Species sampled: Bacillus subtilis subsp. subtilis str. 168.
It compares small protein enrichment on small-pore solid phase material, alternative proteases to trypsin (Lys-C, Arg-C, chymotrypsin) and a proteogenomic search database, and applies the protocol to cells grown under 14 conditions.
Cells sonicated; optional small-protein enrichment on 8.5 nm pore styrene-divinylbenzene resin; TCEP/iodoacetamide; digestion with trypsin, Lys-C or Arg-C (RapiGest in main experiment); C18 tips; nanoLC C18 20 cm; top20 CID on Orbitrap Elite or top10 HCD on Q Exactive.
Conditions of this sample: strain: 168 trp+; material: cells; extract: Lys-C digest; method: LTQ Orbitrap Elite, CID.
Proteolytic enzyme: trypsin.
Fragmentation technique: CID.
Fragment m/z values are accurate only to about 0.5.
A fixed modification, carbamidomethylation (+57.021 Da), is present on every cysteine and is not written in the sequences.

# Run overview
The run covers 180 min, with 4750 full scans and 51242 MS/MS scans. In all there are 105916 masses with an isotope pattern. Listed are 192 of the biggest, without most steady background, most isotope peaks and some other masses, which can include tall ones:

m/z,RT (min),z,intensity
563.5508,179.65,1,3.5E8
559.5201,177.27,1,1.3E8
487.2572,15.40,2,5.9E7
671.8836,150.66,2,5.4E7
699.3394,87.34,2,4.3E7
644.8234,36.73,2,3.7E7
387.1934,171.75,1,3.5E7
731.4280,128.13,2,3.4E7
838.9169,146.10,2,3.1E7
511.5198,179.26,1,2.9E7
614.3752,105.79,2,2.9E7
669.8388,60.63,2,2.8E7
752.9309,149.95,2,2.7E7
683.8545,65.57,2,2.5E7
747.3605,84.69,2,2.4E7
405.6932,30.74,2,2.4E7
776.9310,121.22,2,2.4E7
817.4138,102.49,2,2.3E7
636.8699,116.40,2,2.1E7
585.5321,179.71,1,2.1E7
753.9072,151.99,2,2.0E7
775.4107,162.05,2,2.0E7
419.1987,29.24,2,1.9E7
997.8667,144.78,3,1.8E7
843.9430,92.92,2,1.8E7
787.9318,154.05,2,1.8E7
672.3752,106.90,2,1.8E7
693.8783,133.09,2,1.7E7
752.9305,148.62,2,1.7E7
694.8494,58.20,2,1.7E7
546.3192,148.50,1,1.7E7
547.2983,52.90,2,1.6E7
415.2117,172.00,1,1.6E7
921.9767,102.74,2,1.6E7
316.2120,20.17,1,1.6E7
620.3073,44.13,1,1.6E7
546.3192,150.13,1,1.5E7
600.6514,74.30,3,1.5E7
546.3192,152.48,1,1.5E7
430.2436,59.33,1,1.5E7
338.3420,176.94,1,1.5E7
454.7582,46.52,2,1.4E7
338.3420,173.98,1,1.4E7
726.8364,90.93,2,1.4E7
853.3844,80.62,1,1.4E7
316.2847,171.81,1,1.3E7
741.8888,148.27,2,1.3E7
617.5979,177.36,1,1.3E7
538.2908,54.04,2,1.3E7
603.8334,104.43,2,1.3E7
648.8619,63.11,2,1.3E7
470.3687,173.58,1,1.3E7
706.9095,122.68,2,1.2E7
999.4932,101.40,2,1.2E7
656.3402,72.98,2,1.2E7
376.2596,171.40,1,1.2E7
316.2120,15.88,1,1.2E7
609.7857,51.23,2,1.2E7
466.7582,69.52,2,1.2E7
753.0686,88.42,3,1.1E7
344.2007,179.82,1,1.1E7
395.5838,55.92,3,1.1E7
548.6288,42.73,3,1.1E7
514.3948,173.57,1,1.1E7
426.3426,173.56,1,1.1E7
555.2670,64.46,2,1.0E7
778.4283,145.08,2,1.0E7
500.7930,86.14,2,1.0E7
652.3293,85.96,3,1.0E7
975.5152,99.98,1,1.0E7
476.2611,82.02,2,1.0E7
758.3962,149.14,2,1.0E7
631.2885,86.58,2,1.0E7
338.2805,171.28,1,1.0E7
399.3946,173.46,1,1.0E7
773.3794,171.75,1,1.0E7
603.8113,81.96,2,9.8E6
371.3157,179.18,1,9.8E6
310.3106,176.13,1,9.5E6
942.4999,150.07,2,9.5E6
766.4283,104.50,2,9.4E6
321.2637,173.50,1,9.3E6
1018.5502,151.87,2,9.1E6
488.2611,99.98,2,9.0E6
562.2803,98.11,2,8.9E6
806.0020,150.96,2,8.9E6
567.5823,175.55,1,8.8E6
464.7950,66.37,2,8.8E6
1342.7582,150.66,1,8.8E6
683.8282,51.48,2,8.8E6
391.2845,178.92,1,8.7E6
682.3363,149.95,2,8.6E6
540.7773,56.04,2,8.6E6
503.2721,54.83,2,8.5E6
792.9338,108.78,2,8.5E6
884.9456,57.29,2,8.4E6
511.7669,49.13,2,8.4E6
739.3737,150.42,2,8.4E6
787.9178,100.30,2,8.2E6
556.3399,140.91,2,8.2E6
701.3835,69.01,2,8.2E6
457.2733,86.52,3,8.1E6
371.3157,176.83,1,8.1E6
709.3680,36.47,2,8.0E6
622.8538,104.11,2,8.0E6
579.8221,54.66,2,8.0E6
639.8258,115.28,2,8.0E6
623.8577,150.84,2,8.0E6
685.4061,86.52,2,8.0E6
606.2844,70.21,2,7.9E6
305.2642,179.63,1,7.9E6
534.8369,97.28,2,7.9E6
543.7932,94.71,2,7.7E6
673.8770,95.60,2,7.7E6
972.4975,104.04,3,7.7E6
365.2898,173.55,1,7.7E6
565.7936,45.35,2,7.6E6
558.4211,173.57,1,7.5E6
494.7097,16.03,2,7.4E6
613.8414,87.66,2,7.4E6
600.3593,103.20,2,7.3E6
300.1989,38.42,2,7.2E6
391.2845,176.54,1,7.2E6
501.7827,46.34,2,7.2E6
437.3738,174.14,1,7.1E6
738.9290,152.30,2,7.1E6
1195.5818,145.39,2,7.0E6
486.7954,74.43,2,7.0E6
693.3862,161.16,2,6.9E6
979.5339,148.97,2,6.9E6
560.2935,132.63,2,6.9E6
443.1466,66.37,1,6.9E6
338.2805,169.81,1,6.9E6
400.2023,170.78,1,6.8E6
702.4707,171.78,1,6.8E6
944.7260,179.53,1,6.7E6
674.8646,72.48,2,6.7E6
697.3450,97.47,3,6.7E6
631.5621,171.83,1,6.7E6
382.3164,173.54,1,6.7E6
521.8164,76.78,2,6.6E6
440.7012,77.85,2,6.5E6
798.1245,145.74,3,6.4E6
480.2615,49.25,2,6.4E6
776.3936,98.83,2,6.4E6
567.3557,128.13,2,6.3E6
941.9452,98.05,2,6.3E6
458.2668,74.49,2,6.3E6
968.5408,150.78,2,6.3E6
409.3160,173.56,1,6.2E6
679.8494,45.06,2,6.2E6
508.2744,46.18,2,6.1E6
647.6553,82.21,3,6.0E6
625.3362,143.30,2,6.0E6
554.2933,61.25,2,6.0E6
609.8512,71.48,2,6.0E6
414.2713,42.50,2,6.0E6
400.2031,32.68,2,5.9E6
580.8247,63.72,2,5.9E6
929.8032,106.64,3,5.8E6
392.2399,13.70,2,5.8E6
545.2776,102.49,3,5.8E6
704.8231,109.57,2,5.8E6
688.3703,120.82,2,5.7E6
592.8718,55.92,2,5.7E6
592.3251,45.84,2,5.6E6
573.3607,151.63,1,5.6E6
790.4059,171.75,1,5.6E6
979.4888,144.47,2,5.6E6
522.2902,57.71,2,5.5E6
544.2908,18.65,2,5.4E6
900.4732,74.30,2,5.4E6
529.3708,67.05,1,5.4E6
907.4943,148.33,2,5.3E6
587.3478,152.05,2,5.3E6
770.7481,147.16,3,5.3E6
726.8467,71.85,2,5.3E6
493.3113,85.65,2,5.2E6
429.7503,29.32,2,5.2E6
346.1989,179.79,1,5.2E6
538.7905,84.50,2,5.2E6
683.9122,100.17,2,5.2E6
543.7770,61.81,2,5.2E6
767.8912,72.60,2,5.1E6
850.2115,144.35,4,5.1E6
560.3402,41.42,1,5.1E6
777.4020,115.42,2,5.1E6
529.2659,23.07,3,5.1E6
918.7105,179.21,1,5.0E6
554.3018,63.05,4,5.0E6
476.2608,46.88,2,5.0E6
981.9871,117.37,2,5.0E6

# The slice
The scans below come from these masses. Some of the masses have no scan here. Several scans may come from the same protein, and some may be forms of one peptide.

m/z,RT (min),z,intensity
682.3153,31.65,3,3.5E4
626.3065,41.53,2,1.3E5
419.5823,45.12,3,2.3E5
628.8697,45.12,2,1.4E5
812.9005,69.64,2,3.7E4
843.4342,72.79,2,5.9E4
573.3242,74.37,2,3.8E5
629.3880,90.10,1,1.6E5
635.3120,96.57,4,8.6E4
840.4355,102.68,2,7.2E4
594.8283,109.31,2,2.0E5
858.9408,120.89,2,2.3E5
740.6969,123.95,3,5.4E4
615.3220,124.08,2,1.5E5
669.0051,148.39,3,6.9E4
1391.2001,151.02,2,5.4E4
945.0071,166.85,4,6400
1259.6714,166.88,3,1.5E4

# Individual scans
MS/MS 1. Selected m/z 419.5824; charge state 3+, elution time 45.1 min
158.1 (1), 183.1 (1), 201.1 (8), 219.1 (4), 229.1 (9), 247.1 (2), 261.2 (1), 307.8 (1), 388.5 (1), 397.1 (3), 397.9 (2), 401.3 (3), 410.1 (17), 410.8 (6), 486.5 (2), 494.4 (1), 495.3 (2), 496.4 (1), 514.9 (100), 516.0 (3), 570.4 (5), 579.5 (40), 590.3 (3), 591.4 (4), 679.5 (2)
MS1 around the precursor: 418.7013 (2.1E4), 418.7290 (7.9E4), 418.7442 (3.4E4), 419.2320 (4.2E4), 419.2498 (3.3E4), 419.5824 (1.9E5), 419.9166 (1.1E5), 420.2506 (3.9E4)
Peak annotations:
514.9,y9^2+
579.5,y10^2+
229.1,b2
570.4,y10-H2O^2+
201.1,a2
Peptide: VEGSRIVVREI
Confidence: 0.99

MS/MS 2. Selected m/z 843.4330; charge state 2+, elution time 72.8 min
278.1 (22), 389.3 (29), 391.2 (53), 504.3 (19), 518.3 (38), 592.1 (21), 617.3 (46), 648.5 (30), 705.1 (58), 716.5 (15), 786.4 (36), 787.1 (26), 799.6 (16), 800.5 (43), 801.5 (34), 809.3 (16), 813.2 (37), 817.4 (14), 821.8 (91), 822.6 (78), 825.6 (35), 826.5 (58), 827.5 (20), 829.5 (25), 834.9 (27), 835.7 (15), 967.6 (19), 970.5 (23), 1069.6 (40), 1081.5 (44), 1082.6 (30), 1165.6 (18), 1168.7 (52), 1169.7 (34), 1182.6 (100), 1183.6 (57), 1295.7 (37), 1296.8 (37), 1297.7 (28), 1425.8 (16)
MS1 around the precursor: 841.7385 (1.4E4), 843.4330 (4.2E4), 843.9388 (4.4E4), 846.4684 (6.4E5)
Peak annotations:
389.3,y4
518.3,y5
617.3,y6
716.5,y7
967.6,y9
1081.5,y10
1182.6,y11
592.1,y11^2+
1295.7,y12
648.5,y12^2+
705.1,y13^2+
786.4,y14^2+
278.1,b2
391.2,b3
504.3,b4
970.5,b8
1069.6,b9
1168.7,b10
1297.7,b11
1425.8,b13
1165.6,y11-NH3
1082.6,y10 isotope
1169.7,b10 isotope
1183.6,y11 isotope
1296.8,y12 isotope
Peptide: [Carbamyl]-AYIITNNHVVEGANK
Confidence: 0.85

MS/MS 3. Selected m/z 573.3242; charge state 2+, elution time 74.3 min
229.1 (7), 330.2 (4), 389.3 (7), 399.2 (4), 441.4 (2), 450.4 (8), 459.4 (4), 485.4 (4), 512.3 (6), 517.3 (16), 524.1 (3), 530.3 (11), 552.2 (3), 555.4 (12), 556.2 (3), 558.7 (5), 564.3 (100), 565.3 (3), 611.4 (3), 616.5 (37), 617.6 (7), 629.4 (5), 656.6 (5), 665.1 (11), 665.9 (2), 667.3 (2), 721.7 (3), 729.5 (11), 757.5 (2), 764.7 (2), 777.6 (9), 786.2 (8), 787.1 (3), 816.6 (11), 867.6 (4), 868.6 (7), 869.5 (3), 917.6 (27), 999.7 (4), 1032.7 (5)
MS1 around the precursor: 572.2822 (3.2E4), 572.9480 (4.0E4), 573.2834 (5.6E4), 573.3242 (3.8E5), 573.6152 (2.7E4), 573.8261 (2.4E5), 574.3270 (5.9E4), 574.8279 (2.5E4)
Peak annotations:
517.3,y4
616.5,y5
729.5,y6
816.6,y7
917.6,y8
459.4,y8^2+
1032.7,y9
229.1,b2
330.2,b3
530.3,b5
629.4,b6
757.5,b7
999.7,b9
399.2,b4-H2O
512.3,b5-H2O
611.4,b6-H2O
564.3,p-H2O^2+
617.6,y5 isotope
Peptide: IDTSLVQIEK
Confidence: 0.99

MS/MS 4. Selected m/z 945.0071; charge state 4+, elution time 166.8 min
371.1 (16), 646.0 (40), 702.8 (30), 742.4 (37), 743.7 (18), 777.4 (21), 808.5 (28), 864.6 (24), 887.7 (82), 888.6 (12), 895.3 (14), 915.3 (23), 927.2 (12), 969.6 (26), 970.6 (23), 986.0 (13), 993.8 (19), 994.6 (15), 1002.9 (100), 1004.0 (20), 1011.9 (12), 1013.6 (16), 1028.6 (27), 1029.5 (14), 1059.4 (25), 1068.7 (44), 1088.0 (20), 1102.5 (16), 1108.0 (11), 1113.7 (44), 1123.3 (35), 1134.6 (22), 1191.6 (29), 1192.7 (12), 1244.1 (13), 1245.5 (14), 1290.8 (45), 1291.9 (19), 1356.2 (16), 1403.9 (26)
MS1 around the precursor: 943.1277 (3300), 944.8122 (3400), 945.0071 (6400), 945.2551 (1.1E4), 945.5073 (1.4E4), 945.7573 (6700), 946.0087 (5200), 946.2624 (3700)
Peak annotations:
742.4,y6
969.6,y8
1068.7,y9
1002.9,y17^2+
1059.4,y18^2+
1123.3,y19^2+
1244.1,y21^2+
915.3,b8
1028.6,b9
1191.6,b10
1290.8,b11
646.0,b11^2+
1403.9,b12
702.8,b12^2+
887.7,b15^2+
993.8,y17-H2O^2+
1029.5,b9 isotope
1192.7,b10 isotope
1291.9,b11 isotope
Peptide: [Carbamyl]-MVRLGDAELYVLEQLQPLIQENIVNIVDAFYK
Confidence: 0.30

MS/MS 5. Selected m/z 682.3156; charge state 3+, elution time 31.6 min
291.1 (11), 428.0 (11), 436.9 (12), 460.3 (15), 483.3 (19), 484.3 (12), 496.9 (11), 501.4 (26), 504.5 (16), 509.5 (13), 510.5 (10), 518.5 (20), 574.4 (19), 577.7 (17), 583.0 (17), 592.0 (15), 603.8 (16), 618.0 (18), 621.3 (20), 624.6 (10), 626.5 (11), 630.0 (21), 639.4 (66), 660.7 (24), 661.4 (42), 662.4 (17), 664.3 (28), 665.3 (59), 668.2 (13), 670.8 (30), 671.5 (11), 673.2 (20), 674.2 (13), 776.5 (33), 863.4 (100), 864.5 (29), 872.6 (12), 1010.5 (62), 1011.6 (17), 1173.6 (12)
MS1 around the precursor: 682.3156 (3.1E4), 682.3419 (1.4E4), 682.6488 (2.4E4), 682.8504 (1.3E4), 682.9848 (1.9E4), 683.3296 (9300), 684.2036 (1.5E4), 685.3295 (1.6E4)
Peak annotations:
460.3,y4
574.4,y5
661.4,y6
776.5,y7
863.4,y8
1010.5,y9
1173.6,y10
673.2,y12^2+
872.6,b7
436.9,b7^2+
518.5,b8^2+
592.0,b9^2+
496.9,y9-H2O^2+
509.5,b8-H2O^2+
583.0,b9-H2O^2+
626.5,b10-H2O^2+
662.4,y6 isotope
864.5,y8 isotope
1011.6,y9 isotope
Peptide: DRK[Carbamyl]QETAYFSDSNGQQK
Confidence: 0.55
Lower-ranked matches: [Carbamyl]-DRKQETAYFSDSNGQQK - 0.20

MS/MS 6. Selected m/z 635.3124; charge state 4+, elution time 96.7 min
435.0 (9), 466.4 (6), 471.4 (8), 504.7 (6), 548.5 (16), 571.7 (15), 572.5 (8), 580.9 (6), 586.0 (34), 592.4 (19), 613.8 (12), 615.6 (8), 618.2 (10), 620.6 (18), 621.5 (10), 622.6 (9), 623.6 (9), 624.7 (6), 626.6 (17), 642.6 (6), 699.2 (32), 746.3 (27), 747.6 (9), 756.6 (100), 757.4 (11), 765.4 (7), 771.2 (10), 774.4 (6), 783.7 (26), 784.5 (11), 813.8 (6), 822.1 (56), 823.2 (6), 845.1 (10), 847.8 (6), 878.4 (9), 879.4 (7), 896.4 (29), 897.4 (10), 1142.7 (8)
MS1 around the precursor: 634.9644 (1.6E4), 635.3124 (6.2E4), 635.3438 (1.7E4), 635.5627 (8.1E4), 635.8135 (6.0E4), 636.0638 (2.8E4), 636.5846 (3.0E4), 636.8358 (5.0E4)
Peak annotations:
471.4,y8^2+
642.6,y11^2+
699.2,y12^2+
466.4,y12^3+
756.6,y13^2+
504.7,y13^3+
822.1,y14^2+
548.5,y14^3+
771.2,y20^3+
896.4,b8
1142.7,b10
571.7,b10^2+
747.6,y13-H2O^2+
592.4,b5-NH3
586.0,y10^2+ or y15^3+
878.4,b8-H2O or y15^2+
897.4,b8 isotope
Peptide: NLDHESSLMDIINDHSSVDRLK
Confidence: 0.90

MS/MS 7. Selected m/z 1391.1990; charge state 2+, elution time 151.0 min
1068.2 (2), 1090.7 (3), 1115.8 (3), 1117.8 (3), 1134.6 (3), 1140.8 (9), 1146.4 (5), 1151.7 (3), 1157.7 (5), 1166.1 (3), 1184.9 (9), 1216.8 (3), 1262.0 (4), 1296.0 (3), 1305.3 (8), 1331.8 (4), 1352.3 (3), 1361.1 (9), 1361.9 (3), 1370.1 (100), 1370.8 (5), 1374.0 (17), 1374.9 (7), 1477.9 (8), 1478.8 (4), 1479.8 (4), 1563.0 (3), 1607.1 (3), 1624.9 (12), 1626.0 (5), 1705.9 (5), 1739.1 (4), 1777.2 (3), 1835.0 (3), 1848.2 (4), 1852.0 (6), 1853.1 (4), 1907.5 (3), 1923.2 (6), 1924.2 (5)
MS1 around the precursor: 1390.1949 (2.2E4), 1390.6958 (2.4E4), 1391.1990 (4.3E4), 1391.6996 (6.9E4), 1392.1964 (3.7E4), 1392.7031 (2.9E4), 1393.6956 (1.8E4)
Peak annotations:
1477.9,y13
1624.9,y14
1852.0,y16
1923.2,y17
1184.9,y22^2+
1157.7,b11
1835.0,y16-NH3
1140.8,b11-NH3
1374.0,b13-H2O or y12-NH3
1478.8,y13 isotope
1626.0,y14 isotope
1853.1,y16 isotope
Peptide: [Carbamyl]-IQETSGSIANLFSETSRSVQELVDK
Confidence: 0.35

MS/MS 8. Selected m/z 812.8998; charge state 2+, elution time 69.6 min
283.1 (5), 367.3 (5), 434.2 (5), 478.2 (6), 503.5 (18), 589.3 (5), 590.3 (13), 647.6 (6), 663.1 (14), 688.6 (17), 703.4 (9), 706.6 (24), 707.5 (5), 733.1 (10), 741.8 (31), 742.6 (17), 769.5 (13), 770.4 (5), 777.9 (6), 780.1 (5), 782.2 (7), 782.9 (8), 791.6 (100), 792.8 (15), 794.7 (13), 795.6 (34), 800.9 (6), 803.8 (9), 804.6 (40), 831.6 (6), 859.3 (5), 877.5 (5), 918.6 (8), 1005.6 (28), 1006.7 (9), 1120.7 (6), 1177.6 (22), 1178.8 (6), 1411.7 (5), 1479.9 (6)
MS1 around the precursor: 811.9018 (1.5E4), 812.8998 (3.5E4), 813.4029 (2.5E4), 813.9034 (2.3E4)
Peak annotations:
434.2,y4
590.3,y5
703.4,y6
831.6,y7
918.6,y8
1005.6,y9
503.5,y9^2+
1120.7,y10
1177.6,y11
589.3,y11^2+
663.1,y12^2+
1411.7,y13
706.6,y13^2+
741.8,y14^2+
733.1,y14-H2O^2+
283.1,b3-H2O
803.8,p-H2O^2+
1006.7,y9 isotope
1178.8,y11 isotope
Peptide: [Carbamyl]-VASFGDSSQLRTGEK
Confidence: 0.90

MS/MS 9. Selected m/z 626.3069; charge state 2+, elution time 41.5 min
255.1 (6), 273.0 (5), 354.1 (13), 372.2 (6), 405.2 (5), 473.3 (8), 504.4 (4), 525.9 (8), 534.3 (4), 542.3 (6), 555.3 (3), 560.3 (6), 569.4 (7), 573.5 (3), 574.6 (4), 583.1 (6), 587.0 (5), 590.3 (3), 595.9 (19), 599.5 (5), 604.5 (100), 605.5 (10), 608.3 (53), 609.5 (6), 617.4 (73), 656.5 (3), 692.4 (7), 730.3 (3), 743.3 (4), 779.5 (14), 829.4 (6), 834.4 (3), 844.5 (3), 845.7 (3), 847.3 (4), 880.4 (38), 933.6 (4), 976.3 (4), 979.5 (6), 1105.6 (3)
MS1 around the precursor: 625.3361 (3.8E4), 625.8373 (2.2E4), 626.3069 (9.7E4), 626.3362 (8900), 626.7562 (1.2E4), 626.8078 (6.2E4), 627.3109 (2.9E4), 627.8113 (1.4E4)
Peak annotations:
405.2,y3
504.4,y4
692.4,y6
779.5,y7
880.4,y8
979.5,y9
569.4,y11^2+
273.0,b3
372.2,b4
473.3,b5
560.3,b6
847.3,b9
976.3,b10
1105.6,b11
255.1,b3-H2O
354.1,b4-H2O
542.3,b6-H2O
730.3,b8-H2O
829.4,b9-H2O
617.4,p-H2O^2+
Peptide: [Carbamyl]-AGTVTSSTVEEK
Confidence: 0.85

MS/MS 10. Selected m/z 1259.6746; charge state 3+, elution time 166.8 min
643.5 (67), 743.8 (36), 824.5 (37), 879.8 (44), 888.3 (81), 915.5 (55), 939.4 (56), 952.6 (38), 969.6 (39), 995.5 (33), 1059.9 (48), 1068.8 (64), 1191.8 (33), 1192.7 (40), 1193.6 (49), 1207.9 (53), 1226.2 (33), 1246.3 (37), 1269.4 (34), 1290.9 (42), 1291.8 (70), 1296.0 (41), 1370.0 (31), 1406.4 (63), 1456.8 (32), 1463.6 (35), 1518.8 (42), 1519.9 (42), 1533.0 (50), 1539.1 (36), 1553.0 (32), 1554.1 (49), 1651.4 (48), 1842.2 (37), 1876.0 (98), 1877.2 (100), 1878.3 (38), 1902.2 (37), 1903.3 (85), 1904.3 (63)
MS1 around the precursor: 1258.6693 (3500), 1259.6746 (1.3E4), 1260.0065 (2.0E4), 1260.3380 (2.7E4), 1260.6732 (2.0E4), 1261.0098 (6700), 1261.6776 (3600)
Peak annotations:
643.5,y5
969.6,y8
1068.8,y9
1296.0,y11
1553.0,y13
915.5,b8
1191.8,b10
1290.9,b11
1533.0,b13
1902.2,b16
1518.8,b26^2+
Peptide: [Carbamyl]-MVRLGDAELYVLEQLQPLIQENIVNIVDAFYK
Confidence: 0.30

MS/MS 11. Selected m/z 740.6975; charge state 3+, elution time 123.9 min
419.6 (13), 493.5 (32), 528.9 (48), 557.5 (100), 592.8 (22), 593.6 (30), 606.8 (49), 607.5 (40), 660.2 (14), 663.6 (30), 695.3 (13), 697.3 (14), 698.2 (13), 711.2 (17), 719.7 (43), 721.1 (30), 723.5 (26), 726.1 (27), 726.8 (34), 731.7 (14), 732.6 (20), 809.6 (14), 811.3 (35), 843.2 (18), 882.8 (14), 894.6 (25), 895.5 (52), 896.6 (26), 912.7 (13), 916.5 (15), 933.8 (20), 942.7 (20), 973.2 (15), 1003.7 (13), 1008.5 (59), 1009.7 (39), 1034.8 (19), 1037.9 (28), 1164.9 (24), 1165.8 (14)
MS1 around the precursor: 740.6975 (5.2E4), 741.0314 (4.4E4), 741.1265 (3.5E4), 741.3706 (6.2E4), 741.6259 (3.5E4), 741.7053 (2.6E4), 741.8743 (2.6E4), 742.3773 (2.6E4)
Peak annotations:
895.5,y7
1008.5,y8
942.7,y16^2+
493.5,b7^2+
528.9,b8^2+
557.5,b9^2+
606.8,b10^2+
663.6,b11^2+
721.1,b12^2+
843.2,b14^2+
916.5,b15^2+
973.2,b16^2+
1037.9,b17^2+
896.6,y7 isotope
1009.7,y8 isotope
Peptide: [Carbamyl]-RHIQEMFAGVIDDEFIEK
Confidence: 0.70

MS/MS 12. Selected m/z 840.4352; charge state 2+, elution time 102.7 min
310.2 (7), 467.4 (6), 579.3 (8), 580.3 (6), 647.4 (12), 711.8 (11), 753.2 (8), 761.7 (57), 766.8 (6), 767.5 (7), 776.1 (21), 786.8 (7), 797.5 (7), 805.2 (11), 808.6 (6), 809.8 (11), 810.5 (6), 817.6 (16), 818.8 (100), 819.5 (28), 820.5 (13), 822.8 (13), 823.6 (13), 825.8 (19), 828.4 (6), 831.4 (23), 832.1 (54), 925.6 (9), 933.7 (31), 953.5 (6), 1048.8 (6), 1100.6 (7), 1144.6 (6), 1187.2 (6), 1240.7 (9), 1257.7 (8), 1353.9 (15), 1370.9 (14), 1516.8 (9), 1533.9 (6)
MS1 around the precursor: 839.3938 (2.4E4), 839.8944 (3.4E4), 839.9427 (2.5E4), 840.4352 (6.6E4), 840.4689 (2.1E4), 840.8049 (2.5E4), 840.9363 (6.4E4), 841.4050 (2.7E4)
Peak annotations:
310.2,y2
820.5,y6
933.7,y7
467.4,y7^2+
1048.8,y8
711.8,y12^2+
761.7,y13^2+
1144.6,b10
1257.7,b11
1370.9,b12
1533.9,b13
767.5,b13^2+
1240.7,b11-NH3
1353.9,b12-NH3
1516.8,b13-NH3
647.4,y5-NH3 or y11^2+
831.4,p-H2O^2+
Peptide: [Carbamyl]-DVESSADIRQILYK
Confidence: 0.85

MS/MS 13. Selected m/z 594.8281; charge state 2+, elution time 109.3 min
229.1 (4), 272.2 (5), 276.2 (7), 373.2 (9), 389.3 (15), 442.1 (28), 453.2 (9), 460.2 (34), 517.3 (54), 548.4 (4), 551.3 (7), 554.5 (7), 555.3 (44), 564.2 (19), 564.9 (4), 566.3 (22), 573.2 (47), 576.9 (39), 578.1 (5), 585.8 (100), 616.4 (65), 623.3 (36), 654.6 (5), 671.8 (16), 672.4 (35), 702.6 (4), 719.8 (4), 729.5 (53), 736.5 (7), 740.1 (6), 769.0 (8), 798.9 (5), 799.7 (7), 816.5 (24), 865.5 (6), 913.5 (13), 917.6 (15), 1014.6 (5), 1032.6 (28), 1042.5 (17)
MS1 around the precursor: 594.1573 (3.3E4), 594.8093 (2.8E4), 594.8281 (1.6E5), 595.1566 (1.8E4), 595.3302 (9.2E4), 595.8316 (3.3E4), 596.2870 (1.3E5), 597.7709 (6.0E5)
Relative to scan 3, this peptide measures about 43.01 Da heavier. Recurring here: that scan's y4, y5, y6, y7, y8 and y9. Shifted by that mass: that scan's b2 to 272.2, b3 to 373.2, b5 to 573.2, b6 to 672.4, b9 to 1042.5.
Peak annotations:
276.2,y2
389.3,y3
517.3,y4
616.4,y5
729.5,y6
816.5,y7
917.6,y8
1032.6,y9
272.2,b2
373.2,b3
460.2,b4
573.2,b5
672.4,b6
913.5,b8
1042.5,b9
442.1,b4-H2O
555.3,b5-H2O
585.8,p-H2O^2+
Peptide: [Carbamyl]-IDTSLVQIEK
Confidence: 0.90

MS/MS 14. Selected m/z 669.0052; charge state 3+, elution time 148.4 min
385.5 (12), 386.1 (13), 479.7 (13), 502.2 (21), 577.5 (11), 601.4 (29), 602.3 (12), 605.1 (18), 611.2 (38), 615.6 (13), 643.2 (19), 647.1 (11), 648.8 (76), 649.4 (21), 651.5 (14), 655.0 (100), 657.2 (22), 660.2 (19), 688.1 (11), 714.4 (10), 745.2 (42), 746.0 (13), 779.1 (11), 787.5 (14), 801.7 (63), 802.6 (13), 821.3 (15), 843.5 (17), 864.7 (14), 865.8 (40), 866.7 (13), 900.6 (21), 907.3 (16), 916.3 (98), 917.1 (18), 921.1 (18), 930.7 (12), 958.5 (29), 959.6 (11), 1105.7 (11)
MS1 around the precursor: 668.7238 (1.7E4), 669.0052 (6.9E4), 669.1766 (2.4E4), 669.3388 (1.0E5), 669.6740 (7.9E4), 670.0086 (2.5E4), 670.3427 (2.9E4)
Peak annotations:
502.2,y4
601.4,y5
714.4,y6
843.5,y7
958.5,y8
479.7,y8^2+
1105.7,y9
688.1,y11^2+
745.2,y12^2+
801.7,y13^2+
865.8,y14^2+
577.5,y14^3+
916.3,y15^2+
611.2,y15^3+
787.5,b6
900.6,b7
821.3,b13^2+
864.7,b14^2+
386.1,b3-H2O
921.1,b15-H2O^2+
602.3,y5 isotope
959.6,y8 isotope
Peptide: [Carbamyl]-MTQINRLFDEIVHSMK
Confidence: 0.85

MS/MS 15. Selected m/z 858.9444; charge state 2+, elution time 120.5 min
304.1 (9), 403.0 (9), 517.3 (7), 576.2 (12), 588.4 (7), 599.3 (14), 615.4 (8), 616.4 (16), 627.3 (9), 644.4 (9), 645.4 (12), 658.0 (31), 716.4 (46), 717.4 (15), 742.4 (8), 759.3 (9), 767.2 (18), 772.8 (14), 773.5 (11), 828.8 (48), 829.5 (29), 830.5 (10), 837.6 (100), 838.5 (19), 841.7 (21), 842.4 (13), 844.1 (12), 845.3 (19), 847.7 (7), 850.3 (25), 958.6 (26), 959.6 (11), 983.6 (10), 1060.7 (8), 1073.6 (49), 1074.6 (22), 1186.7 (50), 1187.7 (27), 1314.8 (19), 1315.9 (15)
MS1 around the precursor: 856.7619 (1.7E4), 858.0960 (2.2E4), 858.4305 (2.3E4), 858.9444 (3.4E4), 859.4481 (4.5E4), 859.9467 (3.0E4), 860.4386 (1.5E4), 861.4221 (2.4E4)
Peak annotations:
517.3,y4
645.4,y5
716.4,y6
829.5,y7
958.6,y8
1073.6,y9
1186.7,y10
1314.8,y11
658.0,y11^2+
304.1,b2
644.4,b5
759.3,b6
627.3,b5-NH3
742.4,b6-NH3
983.6,b8-H2O
616.4,a5
717.4,y6 isotope
830.5,y7 isotope
959.6,y8 isotope
1074.6,y9 isotope
1187.7,y10 isotope
1315.9,y11 isotope
Peptide: [Carbamyl]-EMVKLDEIAQQIEK
Confidence: 0.85

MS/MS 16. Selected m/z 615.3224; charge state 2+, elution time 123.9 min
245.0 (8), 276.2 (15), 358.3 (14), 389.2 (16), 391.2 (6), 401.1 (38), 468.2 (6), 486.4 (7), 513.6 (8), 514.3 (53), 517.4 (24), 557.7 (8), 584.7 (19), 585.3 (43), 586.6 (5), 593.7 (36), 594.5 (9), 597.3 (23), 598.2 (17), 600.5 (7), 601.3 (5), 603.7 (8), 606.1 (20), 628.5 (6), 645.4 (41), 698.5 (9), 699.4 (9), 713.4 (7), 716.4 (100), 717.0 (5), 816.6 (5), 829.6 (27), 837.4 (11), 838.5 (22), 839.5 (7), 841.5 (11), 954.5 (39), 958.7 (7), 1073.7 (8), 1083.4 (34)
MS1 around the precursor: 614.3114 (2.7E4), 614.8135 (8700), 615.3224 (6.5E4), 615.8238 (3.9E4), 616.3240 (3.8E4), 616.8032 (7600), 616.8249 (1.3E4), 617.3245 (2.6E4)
Compared with scan 15, the neutral mass is about 487.24 Da lighter. Recurring here: scan 15's y4, y5, y6, y7, y8 and y9.
Peak annotations:
276.2,y2
389.2,y3
517.4,y4
645.4,y5
716.4,y6
829.6,y7
958.7,y8
1073.7,y9
401.1,b3
514.3,b4
585.3,b5
713.4,b6
841.5,b7
954.5,b8
1083.4,b9
628.5,y5-NH3
698.5,y6-H2O
699.4,y6-NH3
486.4,a4
606.1,p-H2O^2+
Peptide: [Carbamyl]-LDEIAQQIEK
Confidence: 0.90

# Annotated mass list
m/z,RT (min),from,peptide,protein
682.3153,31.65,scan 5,DRK[Carbamyl]QETAYFSDSNGQQK (uncertain),"hemAT, if the peptide is right"
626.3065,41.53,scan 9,[Carbamyl]-AGTVTSSTVEEK,hemAT
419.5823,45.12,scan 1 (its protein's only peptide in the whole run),VEGSRIVVREI,nfeD1 (rests on one peptide)
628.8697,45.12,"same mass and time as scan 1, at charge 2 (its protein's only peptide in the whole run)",VEGSRIVVREI,nfeD1 (rests on one peptide)
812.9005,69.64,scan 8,[Carbamyl]-VASFGDSSQLRTGEK,htrB
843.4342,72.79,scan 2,[Carbamyl]-AYIITNNHVVEGANK,htrB
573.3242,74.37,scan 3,IDTSLVQIEK,hemAT
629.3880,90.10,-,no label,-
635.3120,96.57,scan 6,NLDHESSLMDIINDHSSVDRLK,hemAT
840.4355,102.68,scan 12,[Carbamyl]-DVESSADIRQILYK,htrB
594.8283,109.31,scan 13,[Carbamyl]-IDTSLVQIEK,hemAT
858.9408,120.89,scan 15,[Carbamyl]-EMVKLDEIAQQIEK,hemAT
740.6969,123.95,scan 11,[Carbamyl]-RHIQEMFAGVIDDEFIEK (uncertain),"hemAT, if the peptide is right"
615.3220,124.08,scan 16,[Carbamyl]-LDEIAQQIEK,hemAT
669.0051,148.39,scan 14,[Carbamyl]-MTQINRLFDEIVHSMK,hemAT
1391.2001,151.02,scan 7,[Carbamyl]-IQETSGSIANLFSETSRSVQELVDK (only a guess),"hemAT, if the peptide is right"
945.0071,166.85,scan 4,[Carbamyl]-MVRLGDAELYVLEQLQPLIQENIVNIVDAFYK (only a guess),"hemAT, if the peptide is right"
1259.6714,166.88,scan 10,[Carbamyl]-MVRLGDAELYVLEQLQPLIQENIVNIVDAFYK (only a guess),"hemAT, if the peptide is right"

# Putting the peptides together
- Scans 2, 8 and 12: 3 peptides of Serine protease Do-like HtrB (htrB, Q9R9I1). These scans cover residues 180-194, 231-245 and 411-424 of its 458 residues.
- Scans 3, 6, 9, 13, 14, 15 and 16: 6 peptides of Heme-based aerotactic transducer HemAT (hemAT, O07621). These scans cover residues 72-93, 236-247, 265-288 and 374-389 of its 432 residues. Scans 4, 5, 7, 10 and 11 may belong here too.